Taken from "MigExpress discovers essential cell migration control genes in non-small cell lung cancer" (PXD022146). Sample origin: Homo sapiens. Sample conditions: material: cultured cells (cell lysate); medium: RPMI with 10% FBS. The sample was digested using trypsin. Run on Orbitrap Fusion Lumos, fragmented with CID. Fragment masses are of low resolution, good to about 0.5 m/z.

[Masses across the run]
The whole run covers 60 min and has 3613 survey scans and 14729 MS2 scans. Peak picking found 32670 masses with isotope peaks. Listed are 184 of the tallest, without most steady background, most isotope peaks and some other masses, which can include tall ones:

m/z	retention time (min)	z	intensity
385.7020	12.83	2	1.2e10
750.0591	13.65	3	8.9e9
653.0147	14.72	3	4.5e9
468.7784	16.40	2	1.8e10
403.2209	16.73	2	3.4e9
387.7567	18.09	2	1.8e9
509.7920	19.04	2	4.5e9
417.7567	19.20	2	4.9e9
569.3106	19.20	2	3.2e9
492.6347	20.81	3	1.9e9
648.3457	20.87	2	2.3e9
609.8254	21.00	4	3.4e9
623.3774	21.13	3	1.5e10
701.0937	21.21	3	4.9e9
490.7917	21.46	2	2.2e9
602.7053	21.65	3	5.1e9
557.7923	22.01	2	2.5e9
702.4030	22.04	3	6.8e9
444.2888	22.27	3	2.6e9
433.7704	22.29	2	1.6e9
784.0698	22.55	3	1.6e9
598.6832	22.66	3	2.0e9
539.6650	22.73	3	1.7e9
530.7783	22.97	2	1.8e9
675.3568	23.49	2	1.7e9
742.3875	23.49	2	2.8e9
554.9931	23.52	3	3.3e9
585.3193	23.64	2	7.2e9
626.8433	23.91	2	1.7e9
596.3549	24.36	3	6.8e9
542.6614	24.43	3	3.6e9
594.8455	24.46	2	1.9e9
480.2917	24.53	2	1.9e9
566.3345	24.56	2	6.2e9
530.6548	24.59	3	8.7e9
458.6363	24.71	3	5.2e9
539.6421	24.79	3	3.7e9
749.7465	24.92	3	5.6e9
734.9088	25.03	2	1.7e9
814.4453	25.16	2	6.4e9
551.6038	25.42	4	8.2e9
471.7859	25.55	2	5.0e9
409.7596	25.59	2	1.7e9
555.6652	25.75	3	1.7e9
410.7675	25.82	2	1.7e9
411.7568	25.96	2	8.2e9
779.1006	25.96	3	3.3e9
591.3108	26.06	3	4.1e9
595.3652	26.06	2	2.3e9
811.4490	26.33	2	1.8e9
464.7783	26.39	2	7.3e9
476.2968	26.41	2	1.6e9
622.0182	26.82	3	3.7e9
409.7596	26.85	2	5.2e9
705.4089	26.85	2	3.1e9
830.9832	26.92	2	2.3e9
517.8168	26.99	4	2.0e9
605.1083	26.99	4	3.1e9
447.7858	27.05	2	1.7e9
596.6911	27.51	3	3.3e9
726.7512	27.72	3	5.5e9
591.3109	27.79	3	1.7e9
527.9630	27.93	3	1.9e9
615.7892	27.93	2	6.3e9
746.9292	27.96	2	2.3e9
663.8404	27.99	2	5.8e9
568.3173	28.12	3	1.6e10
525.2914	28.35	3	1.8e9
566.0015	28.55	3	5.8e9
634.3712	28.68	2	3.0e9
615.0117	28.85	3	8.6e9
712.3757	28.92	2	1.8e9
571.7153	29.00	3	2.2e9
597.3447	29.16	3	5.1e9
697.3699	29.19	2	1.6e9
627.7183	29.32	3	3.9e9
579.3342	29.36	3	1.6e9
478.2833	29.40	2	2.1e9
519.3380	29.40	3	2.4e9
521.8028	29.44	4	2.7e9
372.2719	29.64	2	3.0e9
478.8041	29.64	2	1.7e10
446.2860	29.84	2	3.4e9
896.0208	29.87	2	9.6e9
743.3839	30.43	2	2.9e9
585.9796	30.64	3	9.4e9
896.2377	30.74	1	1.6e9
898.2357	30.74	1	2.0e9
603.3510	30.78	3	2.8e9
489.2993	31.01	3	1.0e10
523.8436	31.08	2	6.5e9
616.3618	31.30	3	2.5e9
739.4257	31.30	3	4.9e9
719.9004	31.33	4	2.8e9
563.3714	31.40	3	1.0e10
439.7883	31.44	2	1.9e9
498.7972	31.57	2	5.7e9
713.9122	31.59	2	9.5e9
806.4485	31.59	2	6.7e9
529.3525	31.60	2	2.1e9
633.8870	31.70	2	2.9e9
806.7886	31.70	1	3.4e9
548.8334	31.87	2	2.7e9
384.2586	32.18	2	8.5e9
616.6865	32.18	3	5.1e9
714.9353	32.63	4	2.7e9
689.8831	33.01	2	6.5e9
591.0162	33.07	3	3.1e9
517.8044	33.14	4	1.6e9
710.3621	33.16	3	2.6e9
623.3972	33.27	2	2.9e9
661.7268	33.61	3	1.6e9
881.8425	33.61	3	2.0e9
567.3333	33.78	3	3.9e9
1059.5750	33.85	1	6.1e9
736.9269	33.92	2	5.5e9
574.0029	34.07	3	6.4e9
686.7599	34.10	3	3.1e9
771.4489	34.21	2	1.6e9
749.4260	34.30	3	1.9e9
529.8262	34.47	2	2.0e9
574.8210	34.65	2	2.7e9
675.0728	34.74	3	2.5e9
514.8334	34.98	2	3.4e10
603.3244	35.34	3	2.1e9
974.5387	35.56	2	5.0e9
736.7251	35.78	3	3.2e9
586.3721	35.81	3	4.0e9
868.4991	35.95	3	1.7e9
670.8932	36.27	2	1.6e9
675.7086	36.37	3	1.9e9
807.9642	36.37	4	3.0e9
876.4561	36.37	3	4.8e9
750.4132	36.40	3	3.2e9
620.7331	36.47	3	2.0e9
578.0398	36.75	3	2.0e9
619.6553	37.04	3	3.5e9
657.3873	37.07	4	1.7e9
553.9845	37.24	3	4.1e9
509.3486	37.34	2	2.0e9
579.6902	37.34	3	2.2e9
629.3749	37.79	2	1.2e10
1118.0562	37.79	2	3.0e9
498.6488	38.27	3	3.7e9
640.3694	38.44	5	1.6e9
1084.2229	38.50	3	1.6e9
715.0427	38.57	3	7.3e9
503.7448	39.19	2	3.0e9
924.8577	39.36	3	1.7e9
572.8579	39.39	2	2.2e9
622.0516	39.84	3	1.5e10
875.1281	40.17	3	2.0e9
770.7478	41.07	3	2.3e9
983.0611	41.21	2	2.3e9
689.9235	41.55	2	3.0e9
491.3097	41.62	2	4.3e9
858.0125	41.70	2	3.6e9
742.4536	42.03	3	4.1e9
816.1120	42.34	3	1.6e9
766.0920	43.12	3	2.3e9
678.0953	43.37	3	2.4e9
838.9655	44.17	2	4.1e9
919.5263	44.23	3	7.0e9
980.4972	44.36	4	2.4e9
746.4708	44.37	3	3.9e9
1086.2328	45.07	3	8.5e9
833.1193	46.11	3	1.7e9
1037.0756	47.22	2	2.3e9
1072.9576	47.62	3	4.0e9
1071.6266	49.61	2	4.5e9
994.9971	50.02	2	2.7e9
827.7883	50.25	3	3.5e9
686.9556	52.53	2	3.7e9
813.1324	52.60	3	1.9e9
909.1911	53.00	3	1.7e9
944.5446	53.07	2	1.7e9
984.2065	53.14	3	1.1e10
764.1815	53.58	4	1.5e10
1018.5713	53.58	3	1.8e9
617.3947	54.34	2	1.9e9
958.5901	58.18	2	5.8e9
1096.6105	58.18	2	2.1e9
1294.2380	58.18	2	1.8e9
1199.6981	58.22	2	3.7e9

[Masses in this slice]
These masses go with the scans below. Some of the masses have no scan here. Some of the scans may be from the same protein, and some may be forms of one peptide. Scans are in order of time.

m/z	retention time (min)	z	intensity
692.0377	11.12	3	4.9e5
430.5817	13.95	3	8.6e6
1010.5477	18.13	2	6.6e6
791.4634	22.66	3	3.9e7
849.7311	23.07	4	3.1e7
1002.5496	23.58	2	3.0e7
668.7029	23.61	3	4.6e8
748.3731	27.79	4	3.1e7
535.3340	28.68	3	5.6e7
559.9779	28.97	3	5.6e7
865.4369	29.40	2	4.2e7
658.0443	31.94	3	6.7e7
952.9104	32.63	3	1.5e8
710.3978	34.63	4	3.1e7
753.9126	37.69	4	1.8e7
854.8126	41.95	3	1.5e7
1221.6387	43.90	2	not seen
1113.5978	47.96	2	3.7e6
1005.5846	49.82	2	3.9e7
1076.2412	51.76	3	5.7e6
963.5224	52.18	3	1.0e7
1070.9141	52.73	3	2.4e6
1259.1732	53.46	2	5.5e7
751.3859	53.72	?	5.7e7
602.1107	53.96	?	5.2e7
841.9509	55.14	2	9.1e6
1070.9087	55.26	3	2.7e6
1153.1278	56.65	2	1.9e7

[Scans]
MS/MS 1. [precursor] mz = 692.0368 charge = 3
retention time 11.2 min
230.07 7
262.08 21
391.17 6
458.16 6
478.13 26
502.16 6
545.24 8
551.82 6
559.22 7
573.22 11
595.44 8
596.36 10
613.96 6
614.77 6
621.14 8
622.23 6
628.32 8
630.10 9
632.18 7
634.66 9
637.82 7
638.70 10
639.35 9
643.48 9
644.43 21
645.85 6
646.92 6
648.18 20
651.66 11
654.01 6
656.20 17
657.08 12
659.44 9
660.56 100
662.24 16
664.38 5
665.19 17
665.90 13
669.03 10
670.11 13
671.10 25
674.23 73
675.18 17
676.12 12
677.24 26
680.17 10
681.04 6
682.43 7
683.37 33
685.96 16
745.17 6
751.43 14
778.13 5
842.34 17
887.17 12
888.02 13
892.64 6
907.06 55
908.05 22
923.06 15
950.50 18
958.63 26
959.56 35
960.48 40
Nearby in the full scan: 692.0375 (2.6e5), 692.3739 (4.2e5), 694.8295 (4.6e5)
Best match: (tmt)-AGSGAPGGTSK(tmt)GPAEESR
Conf.: 99%
Protein: Tyrosine-protein kinase ABL1 (ABL1, P00519)
Assignments: y2 +SR = 262.08; y3 +E = 391.17; y7 = 745.17; y8^2 +K(tmt) = 551.82; y9^2 +S = 595.44; y10^2 +T = 645.85; y11^2 +G = 674.23; y13^2 +PG = 751.43; b15^2 = 842.34; b16^2 +E = 907.06; b17^2 +S = 950.50

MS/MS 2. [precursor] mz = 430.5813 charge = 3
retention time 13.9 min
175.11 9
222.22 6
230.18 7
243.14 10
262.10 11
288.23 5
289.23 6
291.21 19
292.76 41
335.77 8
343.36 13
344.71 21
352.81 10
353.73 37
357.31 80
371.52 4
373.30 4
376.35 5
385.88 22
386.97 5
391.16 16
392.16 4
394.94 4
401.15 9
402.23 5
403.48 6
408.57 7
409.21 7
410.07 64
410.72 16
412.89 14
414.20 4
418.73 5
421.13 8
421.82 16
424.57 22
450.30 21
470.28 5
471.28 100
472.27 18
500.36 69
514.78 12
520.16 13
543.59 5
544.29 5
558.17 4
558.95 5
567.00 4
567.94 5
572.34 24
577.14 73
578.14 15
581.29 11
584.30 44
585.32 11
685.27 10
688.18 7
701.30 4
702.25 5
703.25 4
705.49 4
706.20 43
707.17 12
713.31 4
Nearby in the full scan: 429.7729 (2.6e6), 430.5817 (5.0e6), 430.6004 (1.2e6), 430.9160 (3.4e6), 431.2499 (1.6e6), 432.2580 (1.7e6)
Best match: (tmt)-LQELESVSR
Conf.: 65%
Also possible: (tmt)-LQLEESVSR (25%)
Protein: Antiviral innate immune response receptor RIG-I (RIGI, O95786), if the peptide is right
Assignments, assuming the first: y1 +R = 175.11; y2 +S = 262.10; y5 +ESV = 577.14; y5^2 = 289.23; y7^2 +EL = 410.07; b1 +(tmt)-L = 343.36; b2 +Q = 471.28; b4 +EL = 713.31; b4^2 = 357.31; b5^2 +E = 421.82; b7^2 +SV = 514.78; b5-18^2 = 412.89; a3 = 572.34; precursor-18^3 = 424.57; b2 13C = 472.27; y5 13C = 578.14

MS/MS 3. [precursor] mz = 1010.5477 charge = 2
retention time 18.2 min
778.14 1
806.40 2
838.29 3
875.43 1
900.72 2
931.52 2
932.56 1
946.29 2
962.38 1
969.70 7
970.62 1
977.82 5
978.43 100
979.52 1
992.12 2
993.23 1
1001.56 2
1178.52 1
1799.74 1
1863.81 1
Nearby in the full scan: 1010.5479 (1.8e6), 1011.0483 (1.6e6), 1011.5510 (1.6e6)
Best match: (tmt)-DNSTMGYM(ox)AAK(tmt)K(tmt)
Conf.: 75%
Also possible: (tmt)-DNSTM(ox)GYMAAK(tmt)K(tmt) (15%)
Protein: Heat shock protein HSP 90-alpha (HSP90AA1, P07900)
Assignments, assuming the first: y11^2 = 838.29; precursor-18^2 = 1001.56

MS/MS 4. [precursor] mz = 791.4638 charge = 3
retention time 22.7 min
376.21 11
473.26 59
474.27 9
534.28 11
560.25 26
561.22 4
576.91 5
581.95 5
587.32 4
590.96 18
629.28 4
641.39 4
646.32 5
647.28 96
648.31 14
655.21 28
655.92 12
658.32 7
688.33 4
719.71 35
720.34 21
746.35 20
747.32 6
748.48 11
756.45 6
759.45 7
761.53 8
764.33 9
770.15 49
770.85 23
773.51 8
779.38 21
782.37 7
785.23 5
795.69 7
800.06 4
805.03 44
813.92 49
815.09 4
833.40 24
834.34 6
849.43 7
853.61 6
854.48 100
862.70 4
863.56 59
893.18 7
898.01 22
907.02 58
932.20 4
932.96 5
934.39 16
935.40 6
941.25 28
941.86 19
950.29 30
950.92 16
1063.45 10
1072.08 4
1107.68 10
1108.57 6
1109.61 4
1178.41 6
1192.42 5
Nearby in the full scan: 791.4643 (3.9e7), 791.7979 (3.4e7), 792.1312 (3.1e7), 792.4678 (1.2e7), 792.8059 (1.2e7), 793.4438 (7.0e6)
Best match: (tmt)-K(tmt)APAGPSLEETSVSSPK(tmt)
Conf.: 99%
Protein: HEAT repeat-containing protein 6 (HEATR6, Q6AI08)
Assignments: y1 +K(tmt) = 376.21; y2 +P = 473.26; y3 +S = 560.25; y4 +S = 647.28; y5 +V = 746.35; y6 +S = 833.40; y7 +T = 934.39; y8 +E = 1063.45; y9 +E = 1192.42; b1 +(tmt)-K(tmt) = 587.32; b2 +A = 658.32; b7^2 = 534.28; b8^2 +L = 590.96; b9^2 +E = 655.21; b10^2 +E = 719.71; b11^2 +T = 770.15; b12^2 +S = 813.92; b13^2 +V = 863.56; b14^2 +S = 907.02; b15^2 +S = 950.29; y4-18 = 629.28; b2-17 = 641.39; b9-18^2 = 646.32; b12-18^2 = 805.03; b13-18^2 = 854.48; b14-18^2 = 898.01; y2 13C = 474.27; y3 13C = 561.22; y4 13C = 648.31; y5 13C = 747.32; y6 13C = 834.34; y7 13C = 935.40

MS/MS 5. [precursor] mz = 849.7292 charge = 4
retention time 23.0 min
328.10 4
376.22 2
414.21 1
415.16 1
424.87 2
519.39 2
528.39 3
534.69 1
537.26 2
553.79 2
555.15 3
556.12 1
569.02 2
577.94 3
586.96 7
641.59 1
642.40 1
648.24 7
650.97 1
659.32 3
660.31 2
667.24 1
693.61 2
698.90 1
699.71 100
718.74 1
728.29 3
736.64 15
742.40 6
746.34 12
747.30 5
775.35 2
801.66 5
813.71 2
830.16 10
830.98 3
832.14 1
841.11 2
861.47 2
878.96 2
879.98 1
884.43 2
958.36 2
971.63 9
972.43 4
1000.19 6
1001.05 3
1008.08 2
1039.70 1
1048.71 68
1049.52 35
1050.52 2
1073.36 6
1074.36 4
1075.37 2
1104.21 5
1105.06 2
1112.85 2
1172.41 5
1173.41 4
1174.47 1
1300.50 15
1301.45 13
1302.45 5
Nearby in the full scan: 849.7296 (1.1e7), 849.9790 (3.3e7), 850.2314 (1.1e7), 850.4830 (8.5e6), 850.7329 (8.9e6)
Best match: (tmt)-ALSGTSPDDVQPGPSVGPPSK(tmt)DK(tmt)DK(tmt)
Conf.: 99%
Protein: Nitric oxide synthase-interacting protein (NOSIP, Q9Y314)
Assignments: y3^2 +K(tmt)DK(tmt) = 424.87; y9^2 = 830.16; y12^2 +PSV = 971.63; y13^2 +G = 1000.19; y14^2 +P = 1048.71; b5 = 659.32; b6 +S = 746.34; b9 +PDD = 1073.36; b10 +V = 1172.41; b11 +Q = 1300.50; b12^2 or y14^3 = 699.71; b5 13C = 660.31; b6 13C = 747.30; b9 13C = 1074.36; b10 13C = 1173.41; b11 13C = 1301.45

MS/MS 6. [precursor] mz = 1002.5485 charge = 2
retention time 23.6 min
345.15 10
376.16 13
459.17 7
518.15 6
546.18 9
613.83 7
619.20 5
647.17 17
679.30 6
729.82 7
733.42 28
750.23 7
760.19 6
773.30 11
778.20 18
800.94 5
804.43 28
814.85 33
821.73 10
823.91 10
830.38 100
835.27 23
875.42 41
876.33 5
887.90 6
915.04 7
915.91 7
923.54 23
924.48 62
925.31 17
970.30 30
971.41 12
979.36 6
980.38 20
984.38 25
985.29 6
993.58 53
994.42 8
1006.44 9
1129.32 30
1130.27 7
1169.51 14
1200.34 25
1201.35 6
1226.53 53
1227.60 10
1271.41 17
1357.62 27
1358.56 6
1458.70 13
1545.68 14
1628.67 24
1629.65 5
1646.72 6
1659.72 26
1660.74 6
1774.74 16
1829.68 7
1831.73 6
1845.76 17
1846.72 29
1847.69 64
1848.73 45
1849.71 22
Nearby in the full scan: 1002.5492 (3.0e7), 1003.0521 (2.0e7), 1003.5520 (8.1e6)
Best match: (tmt)-DNSTMGYMAAK(tmt)K(tmt)
Conf.: 99%
Protein: Heat shock protein HSP 90-alpha (HSP90AA1, P07900)
Assignments: y1 +K(tmt) = 376.16; y2 +K(tmt) = 733.42; y3 +A = 804.43; y4 +A = 875.42; y5 +M = 1006.44; y6 +Y = 1169.51; y7 +G = 1226.53; y7^2 = 613.83; y8 +M = 1357.62; y8^2 = 679.30; y9 +T = 1458.70; y9^2 = 729.82; y10 +S = 1545.68; y10^2 = 773.30; y11 +N = 1659.72; y11^2 = 830.38; b1 +(tmt)-D = 345.15; b2 +N = 459.17; b3 +S = 546.18; b4 +T = 647.17; b5 +M = 778.20; b6 +G = 835.27; b8 +YM = 1129.32; b9 +A = 1200.34; b10 +A = 1271.41; b11 +K(tmt) = 1628.67; b11^2 = 814.85; b5-18 = 760.19; b7-18 = 980.38; a3 = 518.15; a4 = 619.20; a5 = 750.23; a7 = 970.30; precursor-18^2 = 993.58; y4 13C = 876.33; b8 13C = 1130.27; b9 13C = 1201.35; y7 13C = 1227.60; y8 13C = 1358.56; b11 13C = 1629.65; y11 13C = 1660.74

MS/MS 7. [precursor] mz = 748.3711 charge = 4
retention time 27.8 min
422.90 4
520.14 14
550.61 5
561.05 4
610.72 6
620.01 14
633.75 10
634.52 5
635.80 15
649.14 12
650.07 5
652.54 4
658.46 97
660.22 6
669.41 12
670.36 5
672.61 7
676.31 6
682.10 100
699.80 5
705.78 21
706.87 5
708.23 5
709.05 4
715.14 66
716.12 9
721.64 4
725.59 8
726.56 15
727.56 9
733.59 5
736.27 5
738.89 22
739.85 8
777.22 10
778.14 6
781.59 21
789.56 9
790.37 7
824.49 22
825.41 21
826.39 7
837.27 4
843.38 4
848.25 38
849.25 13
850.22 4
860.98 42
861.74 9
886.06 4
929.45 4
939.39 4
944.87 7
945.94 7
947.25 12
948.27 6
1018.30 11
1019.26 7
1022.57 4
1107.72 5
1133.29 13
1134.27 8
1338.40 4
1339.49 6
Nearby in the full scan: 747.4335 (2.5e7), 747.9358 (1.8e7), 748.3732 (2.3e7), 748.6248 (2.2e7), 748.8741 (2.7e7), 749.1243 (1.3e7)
Best match: (tmt)-C(cam)FEK(tmt)NEAIQAAHDAVAQEGQC(cam)R
Conf.: 99%
Protein: Ubiquitin carboxyl-terminal hydrolase isozyme L1 (UCHL1, P09936)
Assignments: y4 = 520.14; y5 +E = 649.14; y6 +Q = 777.22; y7 +A = 848.25; y8 +V = 947.25; y9 +A = 1018.30; y10 +D = 1133.29; y11^2 +H = 635.80; b6^2 = 633.75; b7^2 +A = 669.41; b11^2 = 860.98; b12^3 +H = 620.01; b13^3 +D = 658.46; b14^2 +A = 1022.57; b14^3 = 682.10; b15^3 +V = 715.14; b16^3 +A = 738.89; b17^3 +Q = 781.59; b18^3 +E = 824.49; y5 13C = 650.07; y6 13C = 778.14; y7 13C = 849.25; y8 13C = 948.27; y9 13C = 1019.26; y10 13C = 1134.27

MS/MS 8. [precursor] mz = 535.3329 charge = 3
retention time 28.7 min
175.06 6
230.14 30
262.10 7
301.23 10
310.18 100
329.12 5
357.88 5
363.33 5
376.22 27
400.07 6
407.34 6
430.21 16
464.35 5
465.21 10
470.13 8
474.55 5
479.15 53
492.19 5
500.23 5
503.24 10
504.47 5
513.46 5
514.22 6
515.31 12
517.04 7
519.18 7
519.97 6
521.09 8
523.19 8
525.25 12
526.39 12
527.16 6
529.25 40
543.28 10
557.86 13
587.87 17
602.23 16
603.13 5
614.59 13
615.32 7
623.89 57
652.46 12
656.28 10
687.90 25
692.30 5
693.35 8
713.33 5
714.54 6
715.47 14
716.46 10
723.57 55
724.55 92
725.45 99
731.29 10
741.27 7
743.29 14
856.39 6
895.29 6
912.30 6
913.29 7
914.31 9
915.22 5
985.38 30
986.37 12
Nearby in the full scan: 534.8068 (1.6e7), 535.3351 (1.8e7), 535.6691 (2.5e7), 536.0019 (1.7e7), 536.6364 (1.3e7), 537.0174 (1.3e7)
Best match: (tmt)-AEILSLESRK(tmt)
Conf.: 99%
Protein: RING finger protein 214 (RNF214, Q8ND24)
Assignments: y1 +K(tmt) = 376.22; y3^2 +SR = 310.18; y8^2 = 587.87; y9^2 +E = 652.46; b1 +(tmt)-A = 301.23; b2 +E = 430.21; b3 +I = 543.28; b4 +L = 656.28; b5 +S = 743.29; b6 +L = 856.39; b7 +E = 985.38; b9^2 +SR = 614.59; y3-17 = 602.23; y4-17 = 731.29; b3-18 = 525.25; a3 or y2-17 = 515.31; precursor-18^3 = 529.25; y3-17 13C = 603.13; b7 13C = 986.37

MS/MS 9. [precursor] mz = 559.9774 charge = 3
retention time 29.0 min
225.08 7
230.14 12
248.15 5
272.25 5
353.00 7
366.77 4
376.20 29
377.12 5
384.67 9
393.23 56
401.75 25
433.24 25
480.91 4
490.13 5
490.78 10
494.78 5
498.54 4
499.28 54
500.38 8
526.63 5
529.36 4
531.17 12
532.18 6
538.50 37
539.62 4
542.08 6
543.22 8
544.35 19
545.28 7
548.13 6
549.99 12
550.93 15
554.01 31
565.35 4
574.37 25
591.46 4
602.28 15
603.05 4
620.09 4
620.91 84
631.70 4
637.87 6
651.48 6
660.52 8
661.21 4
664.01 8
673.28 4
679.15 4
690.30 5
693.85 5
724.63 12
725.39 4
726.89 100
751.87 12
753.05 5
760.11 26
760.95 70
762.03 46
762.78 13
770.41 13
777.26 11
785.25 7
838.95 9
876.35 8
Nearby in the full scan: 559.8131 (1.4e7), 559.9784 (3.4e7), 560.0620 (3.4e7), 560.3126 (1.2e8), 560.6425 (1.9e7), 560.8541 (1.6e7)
Best match: (tmt)-WDRDVSQWK(tmt)
Conf.: 75%
Protein: E3 SUMO-protein ligase RanBP2 (RANBP2, P49792), if the peptide is right
Assignments: y1 +K(tmt) = 376.20; y3 +QW = 690.30; y4 +S = 777.26; y5 +V = 876.35; y7^2 +RD = 574.37; b2 +(tmt)-WD = 531.17; b4^2 +RD = 401.75; b6^2 +VS = 494.78; y2-18 = 544.35; precursor-18^3 = 554.01; y1 13C = 377.12

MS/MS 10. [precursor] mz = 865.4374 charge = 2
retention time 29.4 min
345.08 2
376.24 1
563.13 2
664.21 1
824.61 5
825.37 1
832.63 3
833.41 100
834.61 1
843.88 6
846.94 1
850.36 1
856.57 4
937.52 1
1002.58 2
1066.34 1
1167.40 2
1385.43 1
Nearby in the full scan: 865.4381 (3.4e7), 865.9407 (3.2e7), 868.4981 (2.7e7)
Best match: (tmt)-DAFTWNM(ox)NEK(tmt)
Conf.: 90%
Protein: SWI/SNF-related matrix-associated actin-dependent regulator of chromatin subfamily B member 1 (SMARCB1, Q12824)
Assignments: b1 +(tmt)-D = 345.08; b3 +AF = 563.13; b4 +T = 664.21; b5 +W = 850.36; precursor-18^2 = 856.57

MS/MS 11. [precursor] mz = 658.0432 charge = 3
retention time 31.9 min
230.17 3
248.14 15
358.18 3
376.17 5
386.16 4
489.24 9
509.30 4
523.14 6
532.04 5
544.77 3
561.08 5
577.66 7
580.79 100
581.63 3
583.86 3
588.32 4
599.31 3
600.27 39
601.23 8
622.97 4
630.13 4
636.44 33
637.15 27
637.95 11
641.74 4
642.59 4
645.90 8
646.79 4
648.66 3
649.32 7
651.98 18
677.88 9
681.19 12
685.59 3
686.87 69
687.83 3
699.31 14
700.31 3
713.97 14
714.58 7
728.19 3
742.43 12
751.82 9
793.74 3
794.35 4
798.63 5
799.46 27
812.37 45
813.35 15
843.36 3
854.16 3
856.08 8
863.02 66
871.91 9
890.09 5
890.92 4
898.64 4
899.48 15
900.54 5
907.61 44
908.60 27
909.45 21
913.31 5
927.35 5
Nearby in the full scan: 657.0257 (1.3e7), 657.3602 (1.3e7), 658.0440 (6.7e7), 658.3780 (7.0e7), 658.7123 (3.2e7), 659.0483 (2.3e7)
Best match: unassigned

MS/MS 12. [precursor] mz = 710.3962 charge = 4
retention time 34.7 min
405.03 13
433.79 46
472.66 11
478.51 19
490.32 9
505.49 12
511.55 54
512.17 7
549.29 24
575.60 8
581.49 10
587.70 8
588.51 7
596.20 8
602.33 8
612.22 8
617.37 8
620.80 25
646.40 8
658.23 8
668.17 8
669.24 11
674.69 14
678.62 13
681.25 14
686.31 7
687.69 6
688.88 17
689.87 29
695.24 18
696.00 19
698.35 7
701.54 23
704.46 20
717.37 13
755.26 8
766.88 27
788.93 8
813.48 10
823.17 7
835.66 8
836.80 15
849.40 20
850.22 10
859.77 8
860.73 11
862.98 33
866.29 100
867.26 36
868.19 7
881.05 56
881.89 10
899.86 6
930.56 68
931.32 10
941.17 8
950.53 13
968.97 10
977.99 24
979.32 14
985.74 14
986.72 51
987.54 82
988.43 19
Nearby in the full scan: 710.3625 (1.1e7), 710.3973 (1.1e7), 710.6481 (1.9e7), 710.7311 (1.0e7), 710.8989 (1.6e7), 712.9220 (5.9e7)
Best match: (tmt)-AGGMATTGK(tmt)EAVLDVIPTDIHQR
Conf.: 90%
Protein: Fructose-1,6-bisphosphatase 1 (FBP1, P09467)
Assignments: y7 = 866.29; y7^2 = 433.79; b5 = 617.37; b11^2 = 717.37; b12^2 +V = 766.88; b14^2 +LD = 881.05; b15^2 +V = 930.56; b16^2 +I = 987.54; y7-17 = 849.40; y7-17 13C = 850.22; y7 13C = 867.26

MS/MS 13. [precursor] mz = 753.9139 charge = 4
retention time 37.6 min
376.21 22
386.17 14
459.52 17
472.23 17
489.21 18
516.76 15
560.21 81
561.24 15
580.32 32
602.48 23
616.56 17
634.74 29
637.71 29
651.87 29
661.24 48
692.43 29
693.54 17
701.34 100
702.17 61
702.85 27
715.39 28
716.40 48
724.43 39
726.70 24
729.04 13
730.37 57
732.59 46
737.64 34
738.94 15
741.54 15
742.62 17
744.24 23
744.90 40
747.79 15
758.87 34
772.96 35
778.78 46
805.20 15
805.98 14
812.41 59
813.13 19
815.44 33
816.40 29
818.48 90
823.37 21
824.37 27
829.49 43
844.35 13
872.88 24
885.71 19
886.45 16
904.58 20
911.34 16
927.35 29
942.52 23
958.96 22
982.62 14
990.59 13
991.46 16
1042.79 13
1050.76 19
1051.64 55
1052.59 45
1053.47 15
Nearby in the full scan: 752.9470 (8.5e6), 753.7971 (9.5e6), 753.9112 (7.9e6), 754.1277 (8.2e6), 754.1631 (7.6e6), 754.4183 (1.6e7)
Best match: (tmt)-C(cam)LHMFLQDEIIDK(tmt)SYTPSK(tmt)
Conf.: 99%
Protein: Sorting nexin-3 (SNX3, O60493)
Assignments: y1 +K(tmt) = 376.21; y3 +PS = 560.21; y4 +T = 661.24; y5 +Y = 824.37; y6 +S = 911.34; y13^2 = 991.46; b4^2 = 386.17; b10^2 = 758.87; b11^2 +I = 815.44; b12^2 +D = 872.88; b13^2 +K(tmt) = 1051.64; b16^3 +SYT = 818.48; b7^2 or y11^3 = 580.32; y3 13C = 561.24

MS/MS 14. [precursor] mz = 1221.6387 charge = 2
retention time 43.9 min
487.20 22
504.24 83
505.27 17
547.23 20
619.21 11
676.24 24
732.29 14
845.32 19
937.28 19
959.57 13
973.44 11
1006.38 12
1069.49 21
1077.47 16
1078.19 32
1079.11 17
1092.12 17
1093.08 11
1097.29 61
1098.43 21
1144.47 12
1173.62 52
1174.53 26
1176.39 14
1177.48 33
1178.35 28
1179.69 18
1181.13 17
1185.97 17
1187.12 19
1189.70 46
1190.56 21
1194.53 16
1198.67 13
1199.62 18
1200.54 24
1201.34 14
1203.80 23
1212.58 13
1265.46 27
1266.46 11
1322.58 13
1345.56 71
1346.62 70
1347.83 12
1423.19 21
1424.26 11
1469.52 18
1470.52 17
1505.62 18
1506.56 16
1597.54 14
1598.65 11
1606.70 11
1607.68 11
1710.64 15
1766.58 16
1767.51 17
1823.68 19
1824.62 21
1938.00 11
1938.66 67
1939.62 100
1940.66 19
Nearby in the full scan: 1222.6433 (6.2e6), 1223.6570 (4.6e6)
Best match: (tmt)-IGFEC(cam)TC(cam)PAGFQLLDQK(tmt)
Conf.: 99%
Protein: Low-density lipoprotein receptor-related protein 8 (LRP8, Q14114)
Assignments: y2 +QK(tmt) = 504.24; y3 +D = 619.21; y4 +L = 732.29; y5 +L = 845.32; y6 +Q = 973.44; y8 +GF = 1177.48; y10 +PA = 1345.56; y11 +C(cam) = 1505.62; y12 +T = 1606.70; y13 +C(cam) = 1766.58; b3 +(tmt)-IGF = 547.23; b4 +E = 676.24; b6 +C(cam)T = 937.28; b7 +C(cam) = 1097.29; b9 +PA = 1265.46; b11 +GF = 1469.52; b12 +Q = 1597.54; b13 +L = 1710.64; b14 +L = 1823.68; b15 +D = 1938.66; y2-17 = 487.20; b8-18 = 1176.39; precursor-18^2 = 1212.58; y2 13C = 505.27; b7 13C = 1098.43; y8 13C = 1178.35; b9 13C = 1266.46; y10 13C = 1346.62; b11 13C = 1470.52; y11 13C = 1506.56; b12 13C = 1598.65; y12 13C = 1607.68; y13 13C = 1767.51; b14 13C = 1824.62

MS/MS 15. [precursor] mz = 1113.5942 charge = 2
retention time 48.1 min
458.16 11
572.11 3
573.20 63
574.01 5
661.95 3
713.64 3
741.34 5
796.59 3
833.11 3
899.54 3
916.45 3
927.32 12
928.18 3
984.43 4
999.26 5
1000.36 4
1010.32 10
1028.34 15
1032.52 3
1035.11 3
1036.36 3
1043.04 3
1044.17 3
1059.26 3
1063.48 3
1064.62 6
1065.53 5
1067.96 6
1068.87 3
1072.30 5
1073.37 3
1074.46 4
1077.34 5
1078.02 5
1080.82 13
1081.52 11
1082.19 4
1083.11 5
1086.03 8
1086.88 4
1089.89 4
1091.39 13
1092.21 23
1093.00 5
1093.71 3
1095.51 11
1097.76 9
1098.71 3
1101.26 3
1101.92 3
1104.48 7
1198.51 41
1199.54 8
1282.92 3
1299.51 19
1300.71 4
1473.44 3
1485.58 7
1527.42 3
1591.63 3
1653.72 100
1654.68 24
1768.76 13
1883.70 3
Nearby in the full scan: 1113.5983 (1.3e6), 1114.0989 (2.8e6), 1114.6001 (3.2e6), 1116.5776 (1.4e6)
Best match: (tmt)-LDDPAWTPGPSLLSLQMR
Conf.: 90%
Protein: DNA polymerase subunit gamma-1 (POLG, P54098)
Assignments: y11 = 1198.51; y12 +T = 1299.51; y13 +W = 1485.58; y15 +PA = 1653.72; y16 +D = 1768.76; y17 +D = 1883.70; b2 +(tmt)-LD = 458.16; b3 +D = 573.20; b5 +PA = 741.34; b6 +W = 927.32; b7 +T = 1028.34; b7-18 = 1010.32; precursor-18^2 = 1104.48; b3 13C = 574.01; b6 13C = 928.18; y11 13C = 1199.54; y12 13C = 1300.71; y15 13C = 1654.68

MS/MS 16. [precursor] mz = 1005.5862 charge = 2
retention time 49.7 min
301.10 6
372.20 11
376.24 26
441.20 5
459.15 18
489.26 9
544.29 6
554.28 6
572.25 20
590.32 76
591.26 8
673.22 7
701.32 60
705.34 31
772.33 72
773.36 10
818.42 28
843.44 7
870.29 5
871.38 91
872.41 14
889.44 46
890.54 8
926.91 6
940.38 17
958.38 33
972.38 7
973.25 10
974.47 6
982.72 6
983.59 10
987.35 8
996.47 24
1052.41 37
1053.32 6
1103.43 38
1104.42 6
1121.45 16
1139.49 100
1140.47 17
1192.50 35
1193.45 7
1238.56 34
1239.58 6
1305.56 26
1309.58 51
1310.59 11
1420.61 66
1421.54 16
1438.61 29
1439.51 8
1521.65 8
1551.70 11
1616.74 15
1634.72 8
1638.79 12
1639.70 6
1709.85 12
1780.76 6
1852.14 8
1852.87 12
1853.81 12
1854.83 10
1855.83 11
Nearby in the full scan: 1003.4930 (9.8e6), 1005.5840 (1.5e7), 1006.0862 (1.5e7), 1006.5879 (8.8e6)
Best match: (tmt)-AASLEAVSYAIDTLK(tmt)
Conf.: 99%
Protein: Molybdopterin synthase catalytic subunit (MOCS2, O96007)
Assignments: y1 +K(tmt) = 376.24; y2 +L = 489.26; y3 +T = 590.32; y4 +D = 705.34; y5 +I = 818.42; y6 +A = 889.44; y7 +Y = 1052.41; y8 +S = 1139.49; y9 +V = 1238.56; y10 +A = 1309.58; y11 +E = 1438.61; y12 +L = 1551.70; y13 +S = 1638.79; y14 +A = 1709.85; b1 +(tmt)-A = 301.10; b2 +A = 372.20; b3 +S = 459.15; b4 +L = 572.25; b5 +E = 701.32; b6 +A = 772.33; b7 +V = 871.38; b8 +S = 958.38; b9 +Y = 1121.45; b10 +A = 1192.50; b11 +I = 1305.56; b12 +D = 1420.61; b13 +T = 1521.65; b14 +L = 1634.72; b3-18 = 441.20; b4-18 = 554.28; b8-18 = 940.38; b9-18 = 1103.43; b14-18 = 1616.74; a4 = 544.29; a5 = 673.22; a7 = 843.44; precursor-18^2 = 996.47; y3 13C = 591.26; b6 13C = 773.36; y6 13C = 890.54; y7 13C = 1053.32; b9-18 13C = 1104.42; y8 13C = 1140.47; b10 13C = 1193.45; y9 13C = 1239.58; y10 13C = 1310.59; b12 13C = 1421.54; y11 13C = 1439.51; y13 13C = 1639.70

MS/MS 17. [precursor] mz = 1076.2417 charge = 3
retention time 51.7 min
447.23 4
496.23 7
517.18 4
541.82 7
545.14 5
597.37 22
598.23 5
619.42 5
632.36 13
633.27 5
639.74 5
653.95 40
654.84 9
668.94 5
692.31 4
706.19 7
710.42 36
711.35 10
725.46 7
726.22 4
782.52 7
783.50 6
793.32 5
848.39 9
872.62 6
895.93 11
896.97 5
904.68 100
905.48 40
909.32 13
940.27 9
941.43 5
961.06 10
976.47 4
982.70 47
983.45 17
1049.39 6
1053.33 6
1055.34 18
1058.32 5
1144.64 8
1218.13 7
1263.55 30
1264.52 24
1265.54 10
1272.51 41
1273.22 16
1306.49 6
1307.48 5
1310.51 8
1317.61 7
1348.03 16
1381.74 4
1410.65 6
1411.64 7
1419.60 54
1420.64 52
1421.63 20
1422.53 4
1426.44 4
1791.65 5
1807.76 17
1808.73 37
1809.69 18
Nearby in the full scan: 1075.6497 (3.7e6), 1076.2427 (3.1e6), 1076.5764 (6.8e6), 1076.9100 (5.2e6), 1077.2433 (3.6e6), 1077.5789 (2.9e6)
Best match: (tmt)-HEPVGVC(cam)GQIIPWNFPLLM(ox)QAW(diox)K(tmt)
Conf.: 80%
Protein: Aldehyde dehydrogenase, mitochondrial (ALDH2, P05091), if the peptide is right
Assignments: y4 = 793.32; y5 +M(ox) = 940.27; y6 +L = 1053.33; y8 +PL = 1263.55; y8^2 = 632.36; y9 +F = 1410.65; y12 +PWN = 1807.76; y12^2 = 904.68; y13^2 +I = 961.06; b2 +(tmt)-HE = 496.23; b4 +PV = 692.31; b6 +GV = 848.39; b9^2 +C(cam)GQ = 597.37; b10 +I = 1306.49; b10^2 = 653.95; b11 +I = 1419.60; b11^2 = 710.42; b14^2 +PWN = 909.32; b15^2 +F = 982.70; b22^2 = 1426.44; b20-18^2 = 1272.51; y5 13C = 941.43; y8 13C = 1264.52; b10 13C = 1307.48; b11 13C = 1420.64

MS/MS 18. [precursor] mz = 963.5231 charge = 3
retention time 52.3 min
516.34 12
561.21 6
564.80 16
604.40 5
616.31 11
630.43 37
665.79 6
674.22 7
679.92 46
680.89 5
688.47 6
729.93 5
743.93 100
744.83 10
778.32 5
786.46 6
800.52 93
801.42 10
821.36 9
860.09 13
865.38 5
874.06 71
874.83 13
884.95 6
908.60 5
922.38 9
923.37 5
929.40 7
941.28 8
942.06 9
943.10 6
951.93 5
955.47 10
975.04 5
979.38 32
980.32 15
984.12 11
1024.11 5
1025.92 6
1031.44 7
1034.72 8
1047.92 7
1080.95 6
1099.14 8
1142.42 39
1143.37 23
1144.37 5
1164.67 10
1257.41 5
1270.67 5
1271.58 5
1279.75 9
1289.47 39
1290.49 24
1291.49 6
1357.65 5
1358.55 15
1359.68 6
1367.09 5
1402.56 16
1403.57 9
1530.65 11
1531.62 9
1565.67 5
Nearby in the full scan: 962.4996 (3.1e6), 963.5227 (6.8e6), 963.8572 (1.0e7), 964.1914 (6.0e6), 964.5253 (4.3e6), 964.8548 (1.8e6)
Best match: (tmt)-NK(tmt)SENPMVQLFYGTFLTEGVR
Conf.: 99%
Protein: Ubiquitin carboxyl-terminal hydrolase 28 (USP28, Q96RU2)
Assignments: y5 = 561.21; y6 +L = 674.22; y7 +F = 821.36; y8 +T = 922.38; y9 +G = 979.38; y10 +Y = 1142.42; y11 +F = 1289.47; y12 +L = 1402.56; y13 +Q = 1530.65; y16^2 +PMV = 929.40; b5 = 1031.44; b5^2 = 516.34; b6^2 +P = 564.80; b7^2 +M = 630.43; b8 +V = 1358.55; b8^2 = 679.92; b9^2 +Q = 743.93; b10^2 +L = 800.52; b11^2 +F = 874.06; b12^2 +Y = 955.47; b13^2 +G = 984.12; b14^2 +T = 1034.72; b16^2 +FL = 1164.67; b18^2 +TE = 1279.75; b20^2 +GV = 1357.65; b13-18^2 = 975.04; b18-18^2 = 1270.67; y8 13C = 923.37; y9 13C = 980.32; y10 13C = 1143.37; y11 13C = 1290.49; b8 13C = 1359.68; y12 13C = 1403.57; y13 13C = 1531.62

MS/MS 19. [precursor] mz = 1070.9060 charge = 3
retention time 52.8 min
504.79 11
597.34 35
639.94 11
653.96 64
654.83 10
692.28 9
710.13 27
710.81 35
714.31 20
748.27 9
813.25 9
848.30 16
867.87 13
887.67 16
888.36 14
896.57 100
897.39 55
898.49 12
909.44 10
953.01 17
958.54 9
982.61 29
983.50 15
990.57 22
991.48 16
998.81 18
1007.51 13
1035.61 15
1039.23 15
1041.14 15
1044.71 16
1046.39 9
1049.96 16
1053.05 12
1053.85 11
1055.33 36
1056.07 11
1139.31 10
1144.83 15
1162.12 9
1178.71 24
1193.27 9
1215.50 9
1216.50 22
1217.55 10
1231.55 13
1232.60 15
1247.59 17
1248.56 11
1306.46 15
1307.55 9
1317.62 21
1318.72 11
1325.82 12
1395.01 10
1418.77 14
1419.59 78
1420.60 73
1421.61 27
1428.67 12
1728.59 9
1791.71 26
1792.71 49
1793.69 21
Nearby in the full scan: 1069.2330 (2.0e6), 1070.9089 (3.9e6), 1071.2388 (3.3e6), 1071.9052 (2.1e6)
Best match: (tmt)-HEPVGVC(cam)GQIIPWNFPLLM(ox)QAW(ox)K(tmt)
Conf.: 65%
Protein: Aldehyde dehydrogenase, mitochondrial (ALDH2, P05091), if the peptide is right
Assignments: y8 = 1247.59; y12 = 1791.71; y12^2 = 896.57; y13^2 +I = 953.01; y18^2 = 1231.55; b4 = 692.28; b6 +GV = 848.30; b7^2 +C(cam) = 504.79; b9 +GQ = 1193.27; b9^2 = 597.34; b10 +I = 1306.46; b10^2 = 653.96; b11 +I = 1419.59; b11^2 = 710.81; b15^2 = 982.61; b21^2 = 1317.62; y8 13C = 1248.56; b10 13C = 1307.55; b11 13C = 1420.60

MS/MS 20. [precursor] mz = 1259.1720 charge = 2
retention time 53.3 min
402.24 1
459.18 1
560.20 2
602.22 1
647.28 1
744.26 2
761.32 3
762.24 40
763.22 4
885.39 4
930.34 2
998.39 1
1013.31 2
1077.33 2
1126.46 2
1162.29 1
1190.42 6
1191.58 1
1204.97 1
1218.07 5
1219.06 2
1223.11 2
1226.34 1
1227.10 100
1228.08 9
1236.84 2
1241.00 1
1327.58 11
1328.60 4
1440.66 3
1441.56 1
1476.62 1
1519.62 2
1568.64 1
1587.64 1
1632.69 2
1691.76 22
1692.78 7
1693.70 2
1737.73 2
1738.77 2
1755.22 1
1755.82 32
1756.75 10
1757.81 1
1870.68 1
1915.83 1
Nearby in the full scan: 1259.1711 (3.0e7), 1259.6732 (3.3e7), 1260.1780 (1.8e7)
Best match: (tmt)-TQTSDPAM(ox)LPTMIGLLAEAGVR
Conf.: 99%
Protein: D-3-phosphoglycerate dehydrogenase (PHGDH, O43175)
Assignments: y6 = 602.22; y9 +GLL = 885.39; y13 = 1327.58; y14 +L = 1440.66; y17 +PAM(ox) = 1755.82; b2 +(tmt)-TQ = 459.18; b3 +T = 560.20; b5 +SD = 762.24; b7 +PA = 930.34; b8 +M(ox) = 1077.33; b9 +L = 1190.42; b12 +PTM = 1519.62; b13 +I = 1632.69; b16 +GLL = 1915.83; y17-18 = 1737.73; b5-18 = 744.26; b5 13C = 763.22; b9 13C = 1191.58; y13 13C = 1328.60; y14 13C = 1441.56; y17 13C = 1756.75

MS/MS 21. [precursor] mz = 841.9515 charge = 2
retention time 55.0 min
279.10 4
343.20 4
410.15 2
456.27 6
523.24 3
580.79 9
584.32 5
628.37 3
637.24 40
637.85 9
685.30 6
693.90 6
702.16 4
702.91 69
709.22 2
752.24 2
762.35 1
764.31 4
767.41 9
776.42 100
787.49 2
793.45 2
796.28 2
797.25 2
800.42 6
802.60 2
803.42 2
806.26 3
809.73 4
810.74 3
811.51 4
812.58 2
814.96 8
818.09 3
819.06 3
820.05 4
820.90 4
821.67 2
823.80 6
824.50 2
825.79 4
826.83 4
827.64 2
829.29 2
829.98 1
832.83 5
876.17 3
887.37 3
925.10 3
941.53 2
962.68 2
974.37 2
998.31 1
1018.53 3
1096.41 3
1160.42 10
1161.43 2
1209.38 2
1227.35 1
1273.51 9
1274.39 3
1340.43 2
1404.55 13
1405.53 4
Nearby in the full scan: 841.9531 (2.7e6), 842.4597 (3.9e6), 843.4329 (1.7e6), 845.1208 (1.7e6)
Best match: (tmt)-IIGATDSSGELMFL
Conf.: 99%
Protein: Chromobox protein homolog 1 (CBX1, P83916) (or a close relative)
Assignments: y2 +FL = 279.10; y3 +M = 410.15; y4 +L = 523.24; y6 +GE = 709.22; b1 +(tmt)-I = 343.20; b2 +I = 456.27; b4 +GA = 584.32; b5 +T = 685.30; b6 +D = 800.42; b7 +S = 887.37; b8 +S = 974.37; b10 +GE = 1160.42; b11 +L = 1273.51; b12 +M = 1404.55; y12-18 = 1209.38; precursor-18^2 = 832.83; b10 13C = 1161.43; b11 13C = 1274.39; b12 13C = 1405.53

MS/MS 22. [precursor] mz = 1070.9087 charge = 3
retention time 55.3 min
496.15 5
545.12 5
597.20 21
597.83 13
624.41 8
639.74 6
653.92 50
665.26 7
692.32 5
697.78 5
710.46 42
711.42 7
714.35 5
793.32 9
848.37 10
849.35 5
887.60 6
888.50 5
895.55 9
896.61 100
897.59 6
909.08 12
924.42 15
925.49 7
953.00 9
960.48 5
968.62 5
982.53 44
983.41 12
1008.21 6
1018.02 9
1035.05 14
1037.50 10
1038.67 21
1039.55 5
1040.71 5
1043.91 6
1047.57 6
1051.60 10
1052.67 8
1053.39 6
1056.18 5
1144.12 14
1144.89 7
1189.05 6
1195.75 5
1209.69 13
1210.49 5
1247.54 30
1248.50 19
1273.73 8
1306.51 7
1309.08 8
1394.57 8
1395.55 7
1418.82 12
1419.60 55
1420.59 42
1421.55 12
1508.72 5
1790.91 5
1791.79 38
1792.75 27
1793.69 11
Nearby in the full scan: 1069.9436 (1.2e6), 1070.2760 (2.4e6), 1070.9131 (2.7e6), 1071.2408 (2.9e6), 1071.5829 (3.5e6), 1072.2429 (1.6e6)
Best match: (tmt)-HEPVGVC(cam)GQIIPWNFPLLMQAW(diox)K(tmt)
Conf.: 90%
Protein: Aldehyde dehydrogenase, mitochondrial (ALDH2, P05091)
Assignments: y3 +AW(diox)K(tmt) = 665.26; y4 +Q = 793.32; y5 +M = 924.42; y6 +L = 1037.50; y8 +PL = 1247.54; y8^2 = 624.41; y9 +F = 1394.57; y9^2 = 697.78; y10 +N = 1508.72; y12 +PW = 1791.79; y12^2 = 896.61; y13^2 +I = 953.00; b2 +(tmt)-HE = 496.15; b4 +PV = 692.32; b6 +GV = 848.37; b9^2 +C(cam)GQ = 597.20; b10 +I = 1306.51; b10^2 = 653.92; b11 +I = 1419.60; b11^2 = 710.46; b14^2 +PWN = 909.08; b15^2 +F = 982.53; b18^2 +PLL = 1144.12; b19^2 +M = 1209.69; b20^2 +Q = 1273.73; b21^2 +A = 1309.08; b6 13C = 849.35; y5 13C = 925.49; y8 13C = 1248.50; y9 13C = 1395.55; b11 13C = 1420.59; y12 13C = 1792.75

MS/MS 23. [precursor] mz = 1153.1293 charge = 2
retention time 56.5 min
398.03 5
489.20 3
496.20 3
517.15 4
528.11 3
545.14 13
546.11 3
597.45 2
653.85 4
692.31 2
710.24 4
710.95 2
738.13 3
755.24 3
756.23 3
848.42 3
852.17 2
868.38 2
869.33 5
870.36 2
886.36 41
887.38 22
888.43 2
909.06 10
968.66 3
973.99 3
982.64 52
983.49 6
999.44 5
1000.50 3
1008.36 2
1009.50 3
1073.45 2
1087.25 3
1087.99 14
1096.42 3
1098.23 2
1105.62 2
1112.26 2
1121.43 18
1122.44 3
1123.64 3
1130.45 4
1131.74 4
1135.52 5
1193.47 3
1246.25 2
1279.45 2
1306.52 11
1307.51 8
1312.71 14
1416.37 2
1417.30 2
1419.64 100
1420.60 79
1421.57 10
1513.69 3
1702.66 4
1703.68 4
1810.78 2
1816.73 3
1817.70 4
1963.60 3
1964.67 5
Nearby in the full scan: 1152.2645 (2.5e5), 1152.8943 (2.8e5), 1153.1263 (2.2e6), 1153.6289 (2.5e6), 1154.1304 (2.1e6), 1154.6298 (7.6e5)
Compared with scan 22, the neutral mass is about 905.46 Da lighter. The peaks in common include scan 22's b2, b4, b6, b10, b11, b14^2 and b15^2. Shifted by that mass: scan 22's y9 to 489.20 (y4 here), y12 to 886.36 (y7 here).
Best match: (tmt)-HEPVGVC(cam)GQIIPWNFPLL
Conf.: 99%
Protein: Aldehyde dehydrogenase, mitochondrial (ALDH2, P05091)
Assignments: y4 = 489.20; y7 +PWN = 886.36; y8 +I = 999.44; b2 +(tmt)-HE = 496.20; b4 +PV = 692.31; b6 +GV = 848.42; b7 +C(cam) = 1008.36; b9 +GQ = 1193.47; b10 +I = 1306.52; b11 +I = 1419.64; b13 +PW = 1702.66; b14 +N = 1816.73; b14^2 = 909.06; b15^2 +F = 982.64; b17^2 +PL = 1087.99; y7-18 = 868.38; y7-17 = 869.33; y7-17 13C = 870.36; y7 13C = 887.38; y8 13C = 1000.50; b10 13C = 1307.51; b11 13C = 1420.60; b13 13C = 1703.68; b14 13C = 1817.70

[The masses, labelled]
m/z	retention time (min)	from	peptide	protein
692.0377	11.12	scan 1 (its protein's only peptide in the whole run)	(tmt)-AGSGAPGGTSK(tmt)GPAEESR	ABL1 (rests on one peptide)
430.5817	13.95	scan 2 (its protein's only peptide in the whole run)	(tmt)-LQELESVSR (uncertain)	RIGI, if the peptide is right (rests on one peptide)
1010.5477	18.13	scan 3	(tmt)-DNSTMGYM(ox)AAK(tmt)K(tmt) (site uncertain)	HSP90AA1
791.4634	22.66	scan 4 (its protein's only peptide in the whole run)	(tmt)-K(tmt)APAGPSLEETSVSSPK(tmt)	HEATR6 (rests on one peptide)
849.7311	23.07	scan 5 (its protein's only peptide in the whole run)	(tmt)-ALSGTSPDDVQPGPSVGPPSK(tmt)DK(tmt)DK(tmt)	NOSIP (rests on one peptide)
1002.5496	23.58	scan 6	(tmt)-DNSTMGYMAAK(tmt)K(tmt)	HSP90AA1
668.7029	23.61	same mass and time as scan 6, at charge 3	(tmt)-DNSTMGYMAAK(tmt)K(tmt)	HSP90AA1
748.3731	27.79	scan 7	(tmt)-C(cam)FEK(tmt)NEAIQAAHDAVAQEGQC(cam)R	UCHL1
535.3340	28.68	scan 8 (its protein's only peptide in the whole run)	(tmt)-AEILSLESRK(tmt)	RNF214 (rests on one peptide)
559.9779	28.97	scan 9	(tmt)-WDRDVSQWK(tmt) (uncertain)	RANBP2, if the peptide is right
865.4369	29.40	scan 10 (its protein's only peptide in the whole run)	(tmt)-DAFTWNM(ox)NEK(tmt)	SMARCB1 (rests on one peptide)
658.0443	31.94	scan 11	not assigned	-
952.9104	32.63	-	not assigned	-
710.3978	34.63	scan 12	(tmt)-AGGMATTGK(tmt)EAVLDVIPTDIHQR	FBP1
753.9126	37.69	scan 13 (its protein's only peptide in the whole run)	(tmt)-C(cam)LHMFLQDEIIDK(tmt)SYTPSK(tmt)	SNX3 (rests on one peptide)
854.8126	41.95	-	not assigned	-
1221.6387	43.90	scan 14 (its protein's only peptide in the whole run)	(tmt)-IGFEC(cam)TC(cam)PAGFQLLDQK(tmt)	LRP8 (rests on one peptide)
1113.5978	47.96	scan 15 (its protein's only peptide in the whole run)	(tmt)-LDDPAWTPGPSLLSLQMR	POLG (rests on one peptide)
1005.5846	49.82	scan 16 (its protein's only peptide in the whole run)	(tmt)-AASLEAVSYAIDTLK(tmt)	MOCS2 (rests on one peptide)
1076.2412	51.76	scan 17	(tmt)-HEPVGVC(cam)GQIIPWNFPLLM(ox)QAW(diox)K(tmt) (uncertain)	ALDH2, if the peptide is right
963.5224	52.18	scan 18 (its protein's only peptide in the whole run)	(tmt)-NK(tmt)SENPMVQLFYGTFLTEGVR	USP28 (rests on one peptide)
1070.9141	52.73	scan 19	(tmt)-HEPVGVC(cam)GQIIPWNFPLLM(ox)QAW(ox)K(tmt) (uncertain)	ALDH2, if the peptide is right
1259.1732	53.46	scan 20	(tmt)-TQTSDPAM(ox)LPTMIGLLAEAGVR	PHGDH
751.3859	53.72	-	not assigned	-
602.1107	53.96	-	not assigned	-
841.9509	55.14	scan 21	(tmt)-IIGATDSSGELMFL	CBX1 (or a close relative)
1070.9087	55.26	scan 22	(tmt)-HEPVGVC(cam)GQIIPWNFPLLMQAW(diox)K(tmt)	ALDH2
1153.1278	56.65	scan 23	(tmt)-HEPVGVC(cam)GQIIPWNFPLL	ALDH2

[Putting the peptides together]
- Scans 22 and 23: 2 peptides of Aldehyde dehydrogenase, mitochondrial (ALDH2, P05091). These scans cover residues 173-195 of its 517 residues. Scans 17 and 19 may belong here too.